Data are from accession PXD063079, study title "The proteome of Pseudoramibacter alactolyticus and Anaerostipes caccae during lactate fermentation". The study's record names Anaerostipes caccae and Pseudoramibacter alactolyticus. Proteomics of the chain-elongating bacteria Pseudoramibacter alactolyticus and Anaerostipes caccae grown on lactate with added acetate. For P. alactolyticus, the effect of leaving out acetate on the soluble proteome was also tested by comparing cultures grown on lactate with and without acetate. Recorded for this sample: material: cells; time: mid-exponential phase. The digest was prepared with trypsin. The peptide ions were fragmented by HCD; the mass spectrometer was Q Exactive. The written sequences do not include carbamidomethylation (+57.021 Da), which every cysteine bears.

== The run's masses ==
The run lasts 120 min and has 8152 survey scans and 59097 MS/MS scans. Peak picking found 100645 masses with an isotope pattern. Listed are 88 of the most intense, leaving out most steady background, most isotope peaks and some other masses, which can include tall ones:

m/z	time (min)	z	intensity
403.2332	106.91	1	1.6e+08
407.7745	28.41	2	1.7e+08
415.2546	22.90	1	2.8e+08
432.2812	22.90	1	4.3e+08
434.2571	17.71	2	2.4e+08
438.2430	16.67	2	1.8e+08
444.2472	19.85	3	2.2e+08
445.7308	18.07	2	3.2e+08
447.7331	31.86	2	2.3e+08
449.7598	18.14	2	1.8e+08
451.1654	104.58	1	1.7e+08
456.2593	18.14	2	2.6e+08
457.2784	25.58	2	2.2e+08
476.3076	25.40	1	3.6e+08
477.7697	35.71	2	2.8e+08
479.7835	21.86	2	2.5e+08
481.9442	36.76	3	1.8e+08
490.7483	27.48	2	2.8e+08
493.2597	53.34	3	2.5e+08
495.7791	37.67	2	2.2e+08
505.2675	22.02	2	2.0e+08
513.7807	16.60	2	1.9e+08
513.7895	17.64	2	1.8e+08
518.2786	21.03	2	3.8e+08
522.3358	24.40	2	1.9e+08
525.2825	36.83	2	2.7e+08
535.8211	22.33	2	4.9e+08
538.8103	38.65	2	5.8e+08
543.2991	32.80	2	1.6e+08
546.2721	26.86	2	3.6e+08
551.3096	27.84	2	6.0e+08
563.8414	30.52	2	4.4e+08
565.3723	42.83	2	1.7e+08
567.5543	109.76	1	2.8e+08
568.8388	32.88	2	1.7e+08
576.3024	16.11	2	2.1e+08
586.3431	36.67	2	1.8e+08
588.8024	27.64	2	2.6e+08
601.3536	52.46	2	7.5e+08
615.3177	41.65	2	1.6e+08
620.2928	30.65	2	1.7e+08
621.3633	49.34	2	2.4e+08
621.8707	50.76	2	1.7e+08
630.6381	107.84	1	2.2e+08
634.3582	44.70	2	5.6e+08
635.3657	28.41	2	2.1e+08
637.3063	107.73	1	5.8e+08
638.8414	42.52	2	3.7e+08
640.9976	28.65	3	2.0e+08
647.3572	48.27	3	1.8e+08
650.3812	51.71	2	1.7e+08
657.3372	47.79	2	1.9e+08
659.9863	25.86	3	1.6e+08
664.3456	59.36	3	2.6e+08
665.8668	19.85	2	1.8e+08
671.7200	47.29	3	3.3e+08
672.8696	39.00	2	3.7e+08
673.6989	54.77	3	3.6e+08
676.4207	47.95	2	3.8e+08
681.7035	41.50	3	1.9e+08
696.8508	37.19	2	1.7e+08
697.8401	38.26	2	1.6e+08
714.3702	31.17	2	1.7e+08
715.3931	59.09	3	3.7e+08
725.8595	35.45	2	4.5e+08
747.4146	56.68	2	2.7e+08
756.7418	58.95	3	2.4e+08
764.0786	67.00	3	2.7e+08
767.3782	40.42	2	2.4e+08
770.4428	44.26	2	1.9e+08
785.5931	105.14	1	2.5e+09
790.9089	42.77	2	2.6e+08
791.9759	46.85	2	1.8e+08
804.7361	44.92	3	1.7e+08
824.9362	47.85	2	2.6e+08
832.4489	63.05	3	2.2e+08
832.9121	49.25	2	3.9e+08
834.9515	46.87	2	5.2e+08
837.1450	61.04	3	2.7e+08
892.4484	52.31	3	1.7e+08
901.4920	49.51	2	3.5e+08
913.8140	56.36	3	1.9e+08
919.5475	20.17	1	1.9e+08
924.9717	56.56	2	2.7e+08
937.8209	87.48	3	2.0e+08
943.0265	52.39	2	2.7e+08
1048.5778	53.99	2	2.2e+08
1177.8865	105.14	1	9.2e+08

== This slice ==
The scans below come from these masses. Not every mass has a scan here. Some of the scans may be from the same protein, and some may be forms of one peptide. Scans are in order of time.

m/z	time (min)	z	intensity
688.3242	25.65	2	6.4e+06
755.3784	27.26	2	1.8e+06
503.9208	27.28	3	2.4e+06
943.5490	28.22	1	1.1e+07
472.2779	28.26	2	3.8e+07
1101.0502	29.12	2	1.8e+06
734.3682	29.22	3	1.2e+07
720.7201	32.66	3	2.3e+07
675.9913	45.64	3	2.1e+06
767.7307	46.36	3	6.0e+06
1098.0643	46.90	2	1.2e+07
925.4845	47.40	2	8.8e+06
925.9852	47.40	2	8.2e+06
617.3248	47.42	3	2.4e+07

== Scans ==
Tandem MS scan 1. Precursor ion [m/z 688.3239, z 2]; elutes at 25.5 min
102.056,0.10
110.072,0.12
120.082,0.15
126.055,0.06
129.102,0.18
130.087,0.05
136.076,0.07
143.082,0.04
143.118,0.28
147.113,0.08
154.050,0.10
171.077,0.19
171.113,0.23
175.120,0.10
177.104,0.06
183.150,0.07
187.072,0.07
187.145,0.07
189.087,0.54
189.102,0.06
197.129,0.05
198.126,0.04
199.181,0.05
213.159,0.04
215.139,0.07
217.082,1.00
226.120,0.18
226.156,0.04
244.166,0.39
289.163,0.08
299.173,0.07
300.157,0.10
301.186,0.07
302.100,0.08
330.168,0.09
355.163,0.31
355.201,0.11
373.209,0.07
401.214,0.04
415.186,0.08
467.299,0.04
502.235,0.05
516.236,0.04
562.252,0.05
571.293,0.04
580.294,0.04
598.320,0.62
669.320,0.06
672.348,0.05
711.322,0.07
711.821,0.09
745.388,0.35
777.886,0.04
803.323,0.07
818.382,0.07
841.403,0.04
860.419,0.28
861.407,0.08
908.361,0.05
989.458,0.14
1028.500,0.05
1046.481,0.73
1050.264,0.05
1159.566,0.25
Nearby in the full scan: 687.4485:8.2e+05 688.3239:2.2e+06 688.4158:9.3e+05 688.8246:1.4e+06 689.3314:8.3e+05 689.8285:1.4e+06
Best hit: SELGEDFPQEPK
Match probability: 99%
Fragment matches:
| m/z | ion |
|---|---|
| 102.056 | imm. E |
| 120.082 | imm. F |
| 129.102 | y1-H2O+ |
| 130.087 | y1-NH3+ |
| 143.118 | internal-LG-CO |
| 147.113 | y1+ |
| 171.113 | internal-LG |
| 187.072 | internal-GE |
| 189.087 | a2+ |
| 198.126 | internal-PQ-CO |
| 217.082 | b2+ |
| 226.120 | internal-PQ |
| 226.156 | y2-H2O+ |
| 244.166 | y2+ |
| 300.157 | internal-ELG |
| 302.100 | internal-GED |
| 330.168 | b3+ |
| 355.163 | internal-PQE |
| 355.201 | y3-H2O+ |
| 373.209 | y3+ |
| 415.186 | internal-LGED |
| 516.236 | b5+ |
| 580.294 | y10++ |
| 598.320 | y5+ |
| 745.388 | y6+ |
| 860.419 | y7+ |
| 989.458 | y8+ |
| 1046.481 | y9+ |
| 1159.566 | y10+ |

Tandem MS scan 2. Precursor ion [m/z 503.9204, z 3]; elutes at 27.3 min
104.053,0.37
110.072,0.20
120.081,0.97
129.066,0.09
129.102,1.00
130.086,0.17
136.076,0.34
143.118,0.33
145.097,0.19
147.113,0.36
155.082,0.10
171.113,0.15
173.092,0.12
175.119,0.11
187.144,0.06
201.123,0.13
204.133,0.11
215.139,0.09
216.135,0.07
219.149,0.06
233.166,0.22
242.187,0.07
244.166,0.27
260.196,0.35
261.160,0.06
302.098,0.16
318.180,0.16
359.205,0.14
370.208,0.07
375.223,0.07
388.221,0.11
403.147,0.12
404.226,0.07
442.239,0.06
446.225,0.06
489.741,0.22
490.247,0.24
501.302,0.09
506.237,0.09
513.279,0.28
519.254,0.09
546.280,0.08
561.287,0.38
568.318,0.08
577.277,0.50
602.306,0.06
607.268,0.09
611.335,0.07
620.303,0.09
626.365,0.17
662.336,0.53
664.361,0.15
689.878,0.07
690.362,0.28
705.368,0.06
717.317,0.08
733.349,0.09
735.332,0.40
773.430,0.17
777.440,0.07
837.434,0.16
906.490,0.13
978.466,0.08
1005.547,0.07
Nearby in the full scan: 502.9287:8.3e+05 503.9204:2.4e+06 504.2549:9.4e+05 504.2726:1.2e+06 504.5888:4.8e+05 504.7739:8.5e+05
Best hit: GAKFDTDLTADDLK
Match probability: 99%
Fragment matches:
| m/z | ion |
|---|---|
| 120.081 | b3-H2O++ |
| 129.066 | b2+ |
| 129.102 | y1-H2O+ |
| 130.086 | y1-NH3+ |
| 147.113 | y1+ |
| 242.187 | y2-H2O+ |
| 260.196 | y2+ |
| 302.098 | internal-ADD |
| 375.223 | y3+ |
| 403.147 | internal-TADD |
| 404.226 | b4+ |
| 490.247 | y4+ |
| 519.254 | b5+ |
| 561.287 | y5+ |
| 620.303 | b6+ |
| 662.336 | y6+ |
| 717.317 | b7-H2O+ |
| 735.332 | b7+ |

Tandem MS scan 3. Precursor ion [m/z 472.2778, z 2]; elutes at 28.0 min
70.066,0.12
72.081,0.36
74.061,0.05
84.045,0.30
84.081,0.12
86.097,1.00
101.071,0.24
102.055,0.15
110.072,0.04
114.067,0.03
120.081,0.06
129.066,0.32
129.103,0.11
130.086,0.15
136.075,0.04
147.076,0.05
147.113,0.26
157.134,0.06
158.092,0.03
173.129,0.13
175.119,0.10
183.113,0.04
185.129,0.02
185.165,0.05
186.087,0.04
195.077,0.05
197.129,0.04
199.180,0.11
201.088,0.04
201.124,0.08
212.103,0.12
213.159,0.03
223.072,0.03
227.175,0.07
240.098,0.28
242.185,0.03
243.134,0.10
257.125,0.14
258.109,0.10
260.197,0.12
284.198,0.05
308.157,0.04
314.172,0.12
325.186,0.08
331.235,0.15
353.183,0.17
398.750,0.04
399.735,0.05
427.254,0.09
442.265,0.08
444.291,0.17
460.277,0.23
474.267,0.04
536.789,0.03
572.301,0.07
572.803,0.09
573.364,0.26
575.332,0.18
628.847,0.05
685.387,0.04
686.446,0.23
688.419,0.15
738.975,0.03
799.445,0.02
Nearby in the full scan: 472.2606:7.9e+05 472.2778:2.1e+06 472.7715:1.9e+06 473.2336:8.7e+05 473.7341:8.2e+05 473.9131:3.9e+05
Best hit: EQLLEAIK
Match probability: 99%
Fragment matches:
| m/z | ion |
|---|---|
| 84.045 | imm. E-H2O |
| 84.081 | imm. K-NH3 |
| 86.097 | imm. L/I |
| 101.071 | imm. Q |
| 102.055 | a1+ |
| 129.103 | y1-H2O+ |
| 130.086 | y1-NH3+ |
| 147.113 | y1+ |
| 157.134 | internal-AI-CO |
| 185.129 | internal-AI |
| 199.180 | internal-LL-CO |
| 201.088 | internal-EA |
| 227.175 | internal-LL |
| 240.098 | b2-H2O+ |
| 242.185 | y2-H2O+ |
| 243.134 | internal-LE |
| 258.109 | b2+ |
| 260.197 | y2+ |
| 314.172 | internal-LEA |
| 331.235 | y3+ |
| 353.183 | b3-H2O+ |
| 398.750 | y7-H2O++ |
| 427.254 | internal-LLEA |
| 442.265 | y4-H2O+ |
| 460.277 | y4+ |
| 573.364 | y5+ |
| 686.446 | y6+ |
Probably mixed in: AGQLMGVLR (2+), giving b2+ 129.066, y1+ 175.119, b3+ 257.125, y4+ 444.291, y5+ 575.332, y6+ 688.419

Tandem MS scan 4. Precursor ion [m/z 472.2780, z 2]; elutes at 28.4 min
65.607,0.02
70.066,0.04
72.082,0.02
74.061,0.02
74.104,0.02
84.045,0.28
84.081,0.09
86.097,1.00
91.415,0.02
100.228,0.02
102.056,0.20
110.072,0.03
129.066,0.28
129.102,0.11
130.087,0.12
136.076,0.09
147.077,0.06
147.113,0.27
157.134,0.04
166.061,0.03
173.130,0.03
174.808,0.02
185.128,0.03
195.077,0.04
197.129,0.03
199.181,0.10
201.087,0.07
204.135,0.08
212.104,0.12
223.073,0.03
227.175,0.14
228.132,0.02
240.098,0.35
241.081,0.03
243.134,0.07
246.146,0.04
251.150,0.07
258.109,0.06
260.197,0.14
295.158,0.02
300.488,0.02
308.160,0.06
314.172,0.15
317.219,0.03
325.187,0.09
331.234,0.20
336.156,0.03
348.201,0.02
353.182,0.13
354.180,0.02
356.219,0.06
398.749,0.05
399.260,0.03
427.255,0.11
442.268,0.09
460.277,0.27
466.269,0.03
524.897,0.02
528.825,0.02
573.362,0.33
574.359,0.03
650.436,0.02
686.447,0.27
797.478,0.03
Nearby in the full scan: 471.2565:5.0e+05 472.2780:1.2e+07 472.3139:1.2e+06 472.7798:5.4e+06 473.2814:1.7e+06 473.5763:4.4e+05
Same precursor as scan 3 and at about the same time. The peaks in common include scan 3's b2+, y1+, y2+, y3+, y4+, y5+ and y6+.
Best hit: EQLLEAIK
Match probability: 99%
Fragment matches:
| m/z | ion |
|---|---|
| 84.045 | imm. E-H2O |
| 84.081 | imm. K-NH3 |
| 86.097 | imm. L/I |
| 102.056 | a1+ |
| 129.102 | y1-H2O+ |
| 130.087 | y1-NH3+ |
| 147.113 | y1+ |
| 157.134 | internal-AI-CO |
| 185.128 | internal-AI |
| 199.181 | internal-LL-CO |
| 201.087 | internal-EA |
| 227.175 | internal-LL |
| 240.098 | b2-H2O+ |
| 241.081 | b2-NH3+ |
| 243.134 | internal-LE |
| 258.109 | b2+ |
| 260.197 | y2+ |
| 314.172 | internal-LEA |
| 331.234 | y3+ |
| 353.182 | b3-H2O+ |
| 356.219 | internal-LLE |
| 398.749 | y7-H2O++ |
| 427.255 | internal-LLEA |
| 442.268 | y4-H2O+ |
| 460.277 | y4+ |
| 466.269 | b4-H2O+ |
| 573.362 | y5+ |
| 686.447 | y6+ |
| 797.478 | y7-NH3+ |

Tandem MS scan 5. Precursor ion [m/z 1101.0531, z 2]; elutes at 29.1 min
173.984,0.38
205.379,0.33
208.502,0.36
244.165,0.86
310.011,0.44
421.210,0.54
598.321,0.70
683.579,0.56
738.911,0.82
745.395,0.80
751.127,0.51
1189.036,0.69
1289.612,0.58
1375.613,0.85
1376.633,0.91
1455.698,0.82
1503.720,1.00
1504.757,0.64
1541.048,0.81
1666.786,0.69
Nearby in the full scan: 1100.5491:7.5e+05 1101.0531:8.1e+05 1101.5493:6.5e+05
Best hit: YKEIYKSELGEDFPQEPK picked at isotope +1
Match probability: 90%
Fragment matches:
| m/z | ion |
|---|---|
| 244.165 | y2+ |
| 421.210 | b3+ |
| 598.321 | y5+ |
| 745.395 | y6+ |
| 1375.613 | y12+ |
| 1455.698 | b12+ |
| 1503.720 | y13+ |
| 1666.786 | y14+ |

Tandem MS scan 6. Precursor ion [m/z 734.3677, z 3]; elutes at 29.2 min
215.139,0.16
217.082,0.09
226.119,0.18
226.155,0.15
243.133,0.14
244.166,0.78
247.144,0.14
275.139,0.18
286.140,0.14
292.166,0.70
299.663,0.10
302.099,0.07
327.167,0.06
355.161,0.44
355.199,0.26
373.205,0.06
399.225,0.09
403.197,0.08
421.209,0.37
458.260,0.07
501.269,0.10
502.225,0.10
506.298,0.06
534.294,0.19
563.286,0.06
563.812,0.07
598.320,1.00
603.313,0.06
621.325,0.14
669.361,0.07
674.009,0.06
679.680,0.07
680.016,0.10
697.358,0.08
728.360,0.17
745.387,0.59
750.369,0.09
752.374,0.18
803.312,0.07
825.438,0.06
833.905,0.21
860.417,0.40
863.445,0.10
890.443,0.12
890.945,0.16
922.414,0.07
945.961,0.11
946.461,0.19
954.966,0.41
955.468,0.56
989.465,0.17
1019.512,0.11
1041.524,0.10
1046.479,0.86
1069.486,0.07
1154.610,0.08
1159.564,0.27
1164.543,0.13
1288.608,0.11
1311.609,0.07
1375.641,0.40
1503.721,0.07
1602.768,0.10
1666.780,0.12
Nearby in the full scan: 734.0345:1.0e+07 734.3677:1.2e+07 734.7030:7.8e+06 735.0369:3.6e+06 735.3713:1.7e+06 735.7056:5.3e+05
Best hit: YKEIYKSELGEDFPQEPK picked at isotope +1
Match probability: 99%
Fragment matches:
| m/z | ion |
|---|---|
| 215.139 | internal-EI-CO |
| 217.082 | internal-SE |
| 226.119 | internal-PQ |
| 226.155 | y2-H2O+ |
| 243.133 | internal-EI |
| 244.166 | y2+ |
| 275.139 | b2-NH3+ |
| 292.166 | b2+ |
| 299.663 | y5++ |
| 302.099 | internal-GED |
| 355.161 | internal-PQE |
| 355.199 | y3-H2O+ |
| 373.205 | y3+ |
| 403.197 | b3-H2O+ |
| 421.209 | b3+ |
| 458.260 | internal-KSEL |
| 501.269 | y4+ |
| 506.298 | a4+ |
| 534.294 | b4+ |
| 598.320 | y5+ |
| 669.361 | a5+ |
| 679.680 | y17+++ |
| 680.016 | y17+++ isotope |
| 697.358 | b5+ |
| 728.360 | b12++ |
| 745.387 | y6+ |
| 752.374 | y13++ |
| 833.905 | y14++ |
| 860.417 | y7+ |
| 890.443 | y15++ |
| 890.945 | y15++ isotope |
| 945.961 | y16-H2O++ |
| 946.461 | y16-NH3++ |
| 954.966 | y16++ |
| 955.468 | y16++ isotope |
| 989.465 | y8+ |
| 1041.524 | b8+ |
| 1046.479 | y9+ |
| 1154.610 | b9+ |
| 1159.564 | y10+ |
| 1288.608 | y11+ |
| 1375.641 | y12+ |
| 1503.721 | y13+ |
| 1602.768 | b13+ |
| 1666.780 | y14+ |

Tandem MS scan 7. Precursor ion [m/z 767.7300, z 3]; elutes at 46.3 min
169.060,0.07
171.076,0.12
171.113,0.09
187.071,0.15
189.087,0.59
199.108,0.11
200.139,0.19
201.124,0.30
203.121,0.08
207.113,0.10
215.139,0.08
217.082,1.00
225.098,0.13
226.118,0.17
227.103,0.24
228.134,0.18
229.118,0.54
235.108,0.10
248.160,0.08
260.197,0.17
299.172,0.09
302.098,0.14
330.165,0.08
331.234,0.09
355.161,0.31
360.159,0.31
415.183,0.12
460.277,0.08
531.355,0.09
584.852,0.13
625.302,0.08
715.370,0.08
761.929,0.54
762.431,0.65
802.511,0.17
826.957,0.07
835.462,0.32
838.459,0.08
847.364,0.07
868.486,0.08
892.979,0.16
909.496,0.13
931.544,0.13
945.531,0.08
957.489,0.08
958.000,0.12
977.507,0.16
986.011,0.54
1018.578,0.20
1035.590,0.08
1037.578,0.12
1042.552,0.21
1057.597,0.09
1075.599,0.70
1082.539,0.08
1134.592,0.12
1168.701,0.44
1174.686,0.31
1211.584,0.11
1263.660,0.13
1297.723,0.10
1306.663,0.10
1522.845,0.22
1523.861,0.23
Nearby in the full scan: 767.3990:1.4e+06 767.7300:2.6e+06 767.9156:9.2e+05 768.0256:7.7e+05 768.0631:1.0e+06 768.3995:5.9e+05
Best hit: SELGEDFPQEPKEQLLEAIK picked at isotope +1
Match probability: 99%
Fragment matches:
| m/z | ion |
|---|---|
| 189.087 | a2+ |
| 217.082 | b2+ |
| 260.197 | y2+ |
| 302.098 | internal-GED |
| 330.165 | b3+ |
| 331.234 | y3+ |
| 355.161 | internal-PQE |
| 360.159 | internal-DFP |
| 415.183 | internal-LGED |
| 460.277 | y4+ |
| 584.852 | y10++ |
| 761.929 | y13++ |
| 762.431 | y13++ isotope |
| 826.957 | y14-NH3++ |
| 835.462 | y14++ |
| 892.979 | y15++ |
| 957.489 | y16++ |
| 977.507 | y17-NH3++ |
| 986.011 | y17++ |
| 1042.552 | y18++ |
| 1168.701 | y10+ |
| 1297.723 | y11+ |
| 1522.845 | y13+ |
| 1523.861 | y13+ isotope |

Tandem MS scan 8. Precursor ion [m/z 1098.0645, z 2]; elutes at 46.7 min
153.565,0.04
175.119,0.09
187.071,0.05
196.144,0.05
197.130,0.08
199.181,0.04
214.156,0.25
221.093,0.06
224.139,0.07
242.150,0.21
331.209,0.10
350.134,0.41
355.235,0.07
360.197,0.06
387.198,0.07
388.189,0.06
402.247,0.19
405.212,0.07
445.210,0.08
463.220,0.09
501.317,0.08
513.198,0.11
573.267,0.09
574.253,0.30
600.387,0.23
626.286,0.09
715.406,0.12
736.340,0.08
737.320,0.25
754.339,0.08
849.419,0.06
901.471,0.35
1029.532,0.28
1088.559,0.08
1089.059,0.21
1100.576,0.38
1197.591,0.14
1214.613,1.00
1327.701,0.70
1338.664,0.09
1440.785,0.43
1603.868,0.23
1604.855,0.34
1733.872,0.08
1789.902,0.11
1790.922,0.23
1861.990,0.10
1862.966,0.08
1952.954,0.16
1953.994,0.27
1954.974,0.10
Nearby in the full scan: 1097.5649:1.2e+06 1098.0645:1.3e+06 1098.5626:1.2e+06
Best hit: QIYGEYLINAQGEDVVAGVR picked at isotope +1
Match probability: 99%
Fragment matches:
| m/z | ion |
|---|---|
| 175.119 | y1+ |
| 187.071 | internal-GE |
| 214.156 | a2+ |
| 221.093 | internal-YG |
| 224.139 | b2-H2O+ |
| 242.150 | b2+ |
| 331.209 | y3+ |
| 350.134 | internal-YGE |
| 387.198 | b3-H2O+ |
| 388.189 | b3-NH3+ |
| 402.247 | y4+ |
| 405.212 | b3+ |
| 445.210 | b4-NH3+ |
| 463.220 | internal-IYGE |
| 501.317 | y5+ |
| 513.198 | internal-YGEY |
| 573.267 | b5-H2O+ |
| 574.253 | b5-NH3+ |
| 600.387 | y6+ |
| 715.406 | y7+ |
| 736.340 | b6-H2O+ |
| 737.320 | b6-NH3+ |
| 754.339 | b6+ |
| 849.419 | b7-H2O+ |
| 901.471 | y9+ |
| 1029.532 | y10+ |
| 1088.559 | prec-H2O++ |
| 1089.059 | prec-NH3++ |
| 1100.576 | y11+ |
| 1197.591 | y12-NH3+ |
| 1214.613 | y12+ |
| 1327.701 | y13+ |
| 1440.785 | y14+ |
| 1603.868 | y15+ |
| 1789.902 | y17+ |
| 1952.954 | y18+ |

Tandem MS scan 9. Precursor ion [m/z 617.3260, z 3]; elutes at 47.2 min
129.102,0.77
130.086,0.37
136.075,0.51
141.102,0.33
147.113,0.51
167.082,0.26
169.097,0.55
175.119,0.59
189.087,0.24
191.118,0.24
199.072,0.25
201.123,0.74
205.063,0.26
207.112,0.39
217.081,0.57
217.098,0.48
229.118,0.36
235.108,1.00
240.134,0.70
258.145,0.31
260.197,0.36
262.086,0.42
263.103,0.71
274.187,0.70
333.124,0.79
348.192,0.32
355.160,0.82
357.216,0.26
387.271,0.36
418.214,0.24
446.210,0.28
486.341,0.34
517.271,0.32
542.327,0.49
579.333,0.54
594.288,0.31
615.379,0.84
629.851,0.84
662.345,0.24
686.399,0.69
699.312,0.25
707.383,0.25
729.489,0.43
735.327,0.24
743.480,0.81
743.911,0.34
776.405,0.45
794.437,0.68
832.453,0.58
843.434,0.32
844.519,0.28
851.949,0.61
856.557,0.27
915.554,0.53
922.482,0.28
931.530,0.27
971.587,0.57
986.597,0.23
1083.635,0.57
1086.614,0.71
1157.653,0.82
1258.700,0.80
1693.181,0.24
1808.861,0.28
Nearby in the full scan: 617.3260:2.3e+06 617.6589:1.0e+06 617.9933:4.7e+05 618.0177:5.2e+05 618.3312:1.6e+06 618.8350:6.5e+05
Best hit: FDTDLTADDLKEVIVR
Match probability: 99%
Fragment matches:
| m/z | ion |
|---|---|
| 175.119 | y1+ |
| 189.087 | internal-DT-CO |
| 199.072 | internal-DT-H2O |
| 201.123 | internal-DL-CO |
| 217.081 | internal-DT |
| 229.118 | internal-DL |
| 235.108 | a2+ |
| 240.134 | internal-KE-H2O |
| 258.145 | internal-KE |
| 263.103 | b2+ |
| 274.187 | y2+ |
| 357.216 | internal-DLK |
| 387.271 | y3+ |
| 486.341 | y4+ |
| 579.333 | y10++ |
| 615.379 | y5+ |
| 629.851 | y11++ |
| 686.399 | y12++ |
| 743.480 | y6+ |
| 743.911 | y13++ |
| 794.437 | y14++ |
| 843.434 | y15-NH3++ |
| 851.949 | y15++ |
| 856.557 | y7+ |
| 971.587 | y8+ |
| 1086.614 | y9+ |
| 1157.653 | y10+ |
| 1258.700 | y11+ |

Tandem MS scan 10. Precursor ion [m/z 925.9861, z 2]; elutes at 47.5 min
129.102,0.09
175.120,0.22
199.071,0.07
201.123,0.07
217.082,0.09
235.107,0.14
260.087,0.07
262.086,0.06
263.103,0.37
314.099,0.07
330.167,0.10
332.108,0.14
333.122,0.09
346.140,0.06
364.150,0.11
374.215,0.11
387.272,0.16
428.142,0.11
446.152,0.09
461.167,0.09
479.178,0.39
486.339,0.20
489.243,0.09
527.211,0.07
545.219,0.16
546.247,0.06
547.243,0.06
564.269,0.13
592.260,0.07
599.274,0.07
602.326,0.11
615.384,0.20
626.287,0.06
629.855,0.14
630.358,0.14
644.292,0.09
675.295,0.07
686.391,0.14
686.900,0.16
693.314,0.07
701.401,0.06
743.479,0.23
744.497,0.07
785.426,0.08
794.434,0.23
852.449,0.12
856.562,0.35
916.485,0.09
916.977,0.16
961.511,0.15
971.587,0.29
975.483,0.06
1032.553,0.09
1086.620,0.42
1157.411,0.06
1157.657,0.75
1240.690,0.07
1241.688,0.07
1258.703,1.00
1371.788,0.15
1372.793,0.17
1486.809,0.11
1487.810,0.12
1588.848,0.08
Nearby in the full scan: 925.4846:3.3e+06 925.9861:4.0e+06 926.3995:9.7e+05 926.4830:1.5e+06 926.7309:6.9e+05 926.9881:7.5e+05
Best hit: FDTDLTADDLKEVIVR picked at isotope +1
Match probability: 99%
Fragment matches:
| m/z | ion |
|---|---|
| 175.120 | y1+ |
| 199.071 | internal-DT-H2O |
| 217.082 | internal-DT |
| 235.107 | a2+ |
| 263.103 | b2+ |
| 314.099 | internal-DTD-H2O |
| 330.167 | internal-TDL |
| 332.108 | internal-DTD |
| 346.140 | b3-H2O+ |
| 364.150 | b3+ |
| 387.272 | y3+ |
| 461.167 | b4-H2O+ |
| 479.178 | b4+ |
| 486.339 | y4+ |
| 564.269 | a5+ |
| 592.260 | b5+ |
| 615.384 | y5+ |
| 629.855 | y11++ |
| 630.358 | y11++ isotope |
| 675.295 | b6-H2O+ |
| 686.391 | y12++ |
| 693.314 | b6+ |
| 743.479 | y6+ |
| 785.426 | y14-H2O++ |
| 794.434 | y14++ |
| 856.562 | y7+ |
| 916.485 | prec-H2O++ |
| 916.977 | prec-NH3++ |
| 971.587 | y8+ |
| 1086.620 | y9+ |
| 1157.657 | y10+ |
| 1240.690 | y11-H2O+ |
| 1241.688 | y11-NH3+ |
| 1258.703 | y11+ |
| 1371.788 | y12+ |
| 1372.793 | y12+ isotope |
| 1486.809 | y13+ |
| 1487.810 | y13+ isotope |

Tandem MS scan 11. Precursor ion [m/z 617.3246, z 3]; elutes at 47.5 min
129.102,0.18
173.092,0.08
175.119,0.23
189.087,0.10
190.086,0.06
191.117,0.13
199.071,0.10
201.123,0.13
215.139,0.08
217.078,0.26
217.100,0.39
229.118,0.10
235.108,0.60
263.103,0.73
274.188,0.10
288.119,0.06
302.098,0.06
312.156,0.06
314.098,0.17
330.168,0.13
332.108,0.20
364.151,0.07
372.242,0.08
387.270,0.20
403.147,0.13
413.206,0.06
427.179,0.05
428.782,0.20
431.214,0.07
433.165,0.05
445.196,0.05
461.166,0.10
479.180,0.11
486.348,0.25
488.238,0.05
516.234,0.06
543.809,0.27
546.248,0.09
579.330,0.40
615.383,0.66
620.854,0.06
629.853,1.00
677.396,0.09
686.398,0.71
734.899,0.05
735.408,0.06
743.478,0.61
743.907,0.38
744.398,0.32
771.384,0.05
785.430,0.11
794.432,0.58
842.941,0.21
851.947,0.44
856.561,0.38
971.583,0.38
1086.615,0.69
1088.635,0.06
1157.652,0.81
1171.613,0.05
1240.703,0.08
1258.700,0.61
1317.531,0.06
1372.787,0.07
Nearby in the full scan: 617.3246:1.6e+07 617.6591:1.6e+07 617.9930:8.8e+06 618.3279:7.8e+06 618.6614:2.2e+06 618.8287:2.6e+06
Same precursor as scan 9 and at about the same time. Shared peaks include scan 9's y10+, y10++, y11+, y11++, y12++, y13++, y14++ and y15++.
Best hit: FDTDLTADDLKEVIVR
Match probability: 99%
Fragment matches:
| m/z | ion |
|---|---|
| 173.092 | internal-TA |
| 175.119 | y1+ |
| 201.123 | internal-DL-CO |
| 215.139 | internal-LT |
| 229.118 | internal-DL |
| 235.108 | a2+ |
| 263.103 | b2+ |
| 274.188 | y2+ |
| 288.119 | internal-TAD |
| 302.098 | internal-ADD |
| 312.156 | internal-TDL-H2O |
| 314.098 | internal-DTD-H2O |
| 330.168 | internal-TDL |
| 332.108 | internal-DTD |
| 364.151 | b3+ |
| 372.242 | y6++ |
| 387.270 | y3+ |
| 403.147 | internal-TADD |
| 428.782 | y7++ |
| 431.214 | internal-TDLT |
| 445.196 | internal-DTDL |
| 461.166 | b4-H2O+ |
| 479.180 | b4+ |
| 543.809 | y9++ |
| 579.330 | y10++ |
| 615.383 | y5+ |
| 620.854 | y11-H2O++ |
| 629.853 | y11++ |
| 677.396 | y12-H2O++ |
| 686.398 | y12++ |
| 734.899 | y13-H2O++ |
| 743.478 | y6+ |
| 743.907 | y13++ |
| 785.430 | y14-H2O++ |
| 794.432 | y14++ |
| 842.941 | y15-H2O++ |
| 851.947 | y15++ |
| 856.561 | y7+ |
| 971.583 | y8+ |
| 1086.615 | y9+ |
| 1157.652 | y10+ |
| 1258.700 | y11+ |

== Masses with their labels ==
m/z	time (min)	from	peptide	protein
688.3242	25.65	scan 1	SELGEDFPQEPK	ppdK
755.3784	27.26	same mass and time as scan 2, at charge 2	GAKFDTDLTADDLK	ppdK
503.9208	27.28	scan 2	GAKFDTDLTADDLK	ppdK
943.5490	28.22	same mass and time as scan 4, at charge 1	EQLLEAIK	ppdK
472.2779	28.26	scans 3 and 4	EQLLEAIK	ppdK
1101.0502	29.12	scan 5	YKEIYKSELGEDFPQEPK picked at isotope +1	ppdK
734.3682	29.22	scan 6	YKEIYKSELGEDFPQEPK picked at isotope +1	ppdK
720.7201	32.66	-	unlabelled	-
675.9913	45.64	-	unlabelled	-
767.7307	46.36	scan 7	SELGEDFPQEPKEQLLEAIK picked at isotope +1	ppdK
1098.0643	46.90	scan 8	QIYGEYLINAQGEDVVAGVR picked at isotope +1	ppdK
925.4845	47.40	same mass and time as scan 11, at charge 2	FDTDLTADDLKEVIVR	ppdK
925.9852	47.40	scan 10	FDTDLTADDLKEVIVR picked at isotope +1	ppdK
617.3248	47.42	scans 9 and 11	FDTDLTADDLKEVIVR	ppdK

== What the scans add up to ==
- Scans 1, 2, 3, 4, 5, 6, 7, 8, 9, 10 and 11: 7 peptides of Pyruvate, phosphate dikinase (ppdK, B0MAG9, Anaerostipes caccae). These scans cover residues 165-209 and 267-286 of its 874 residues.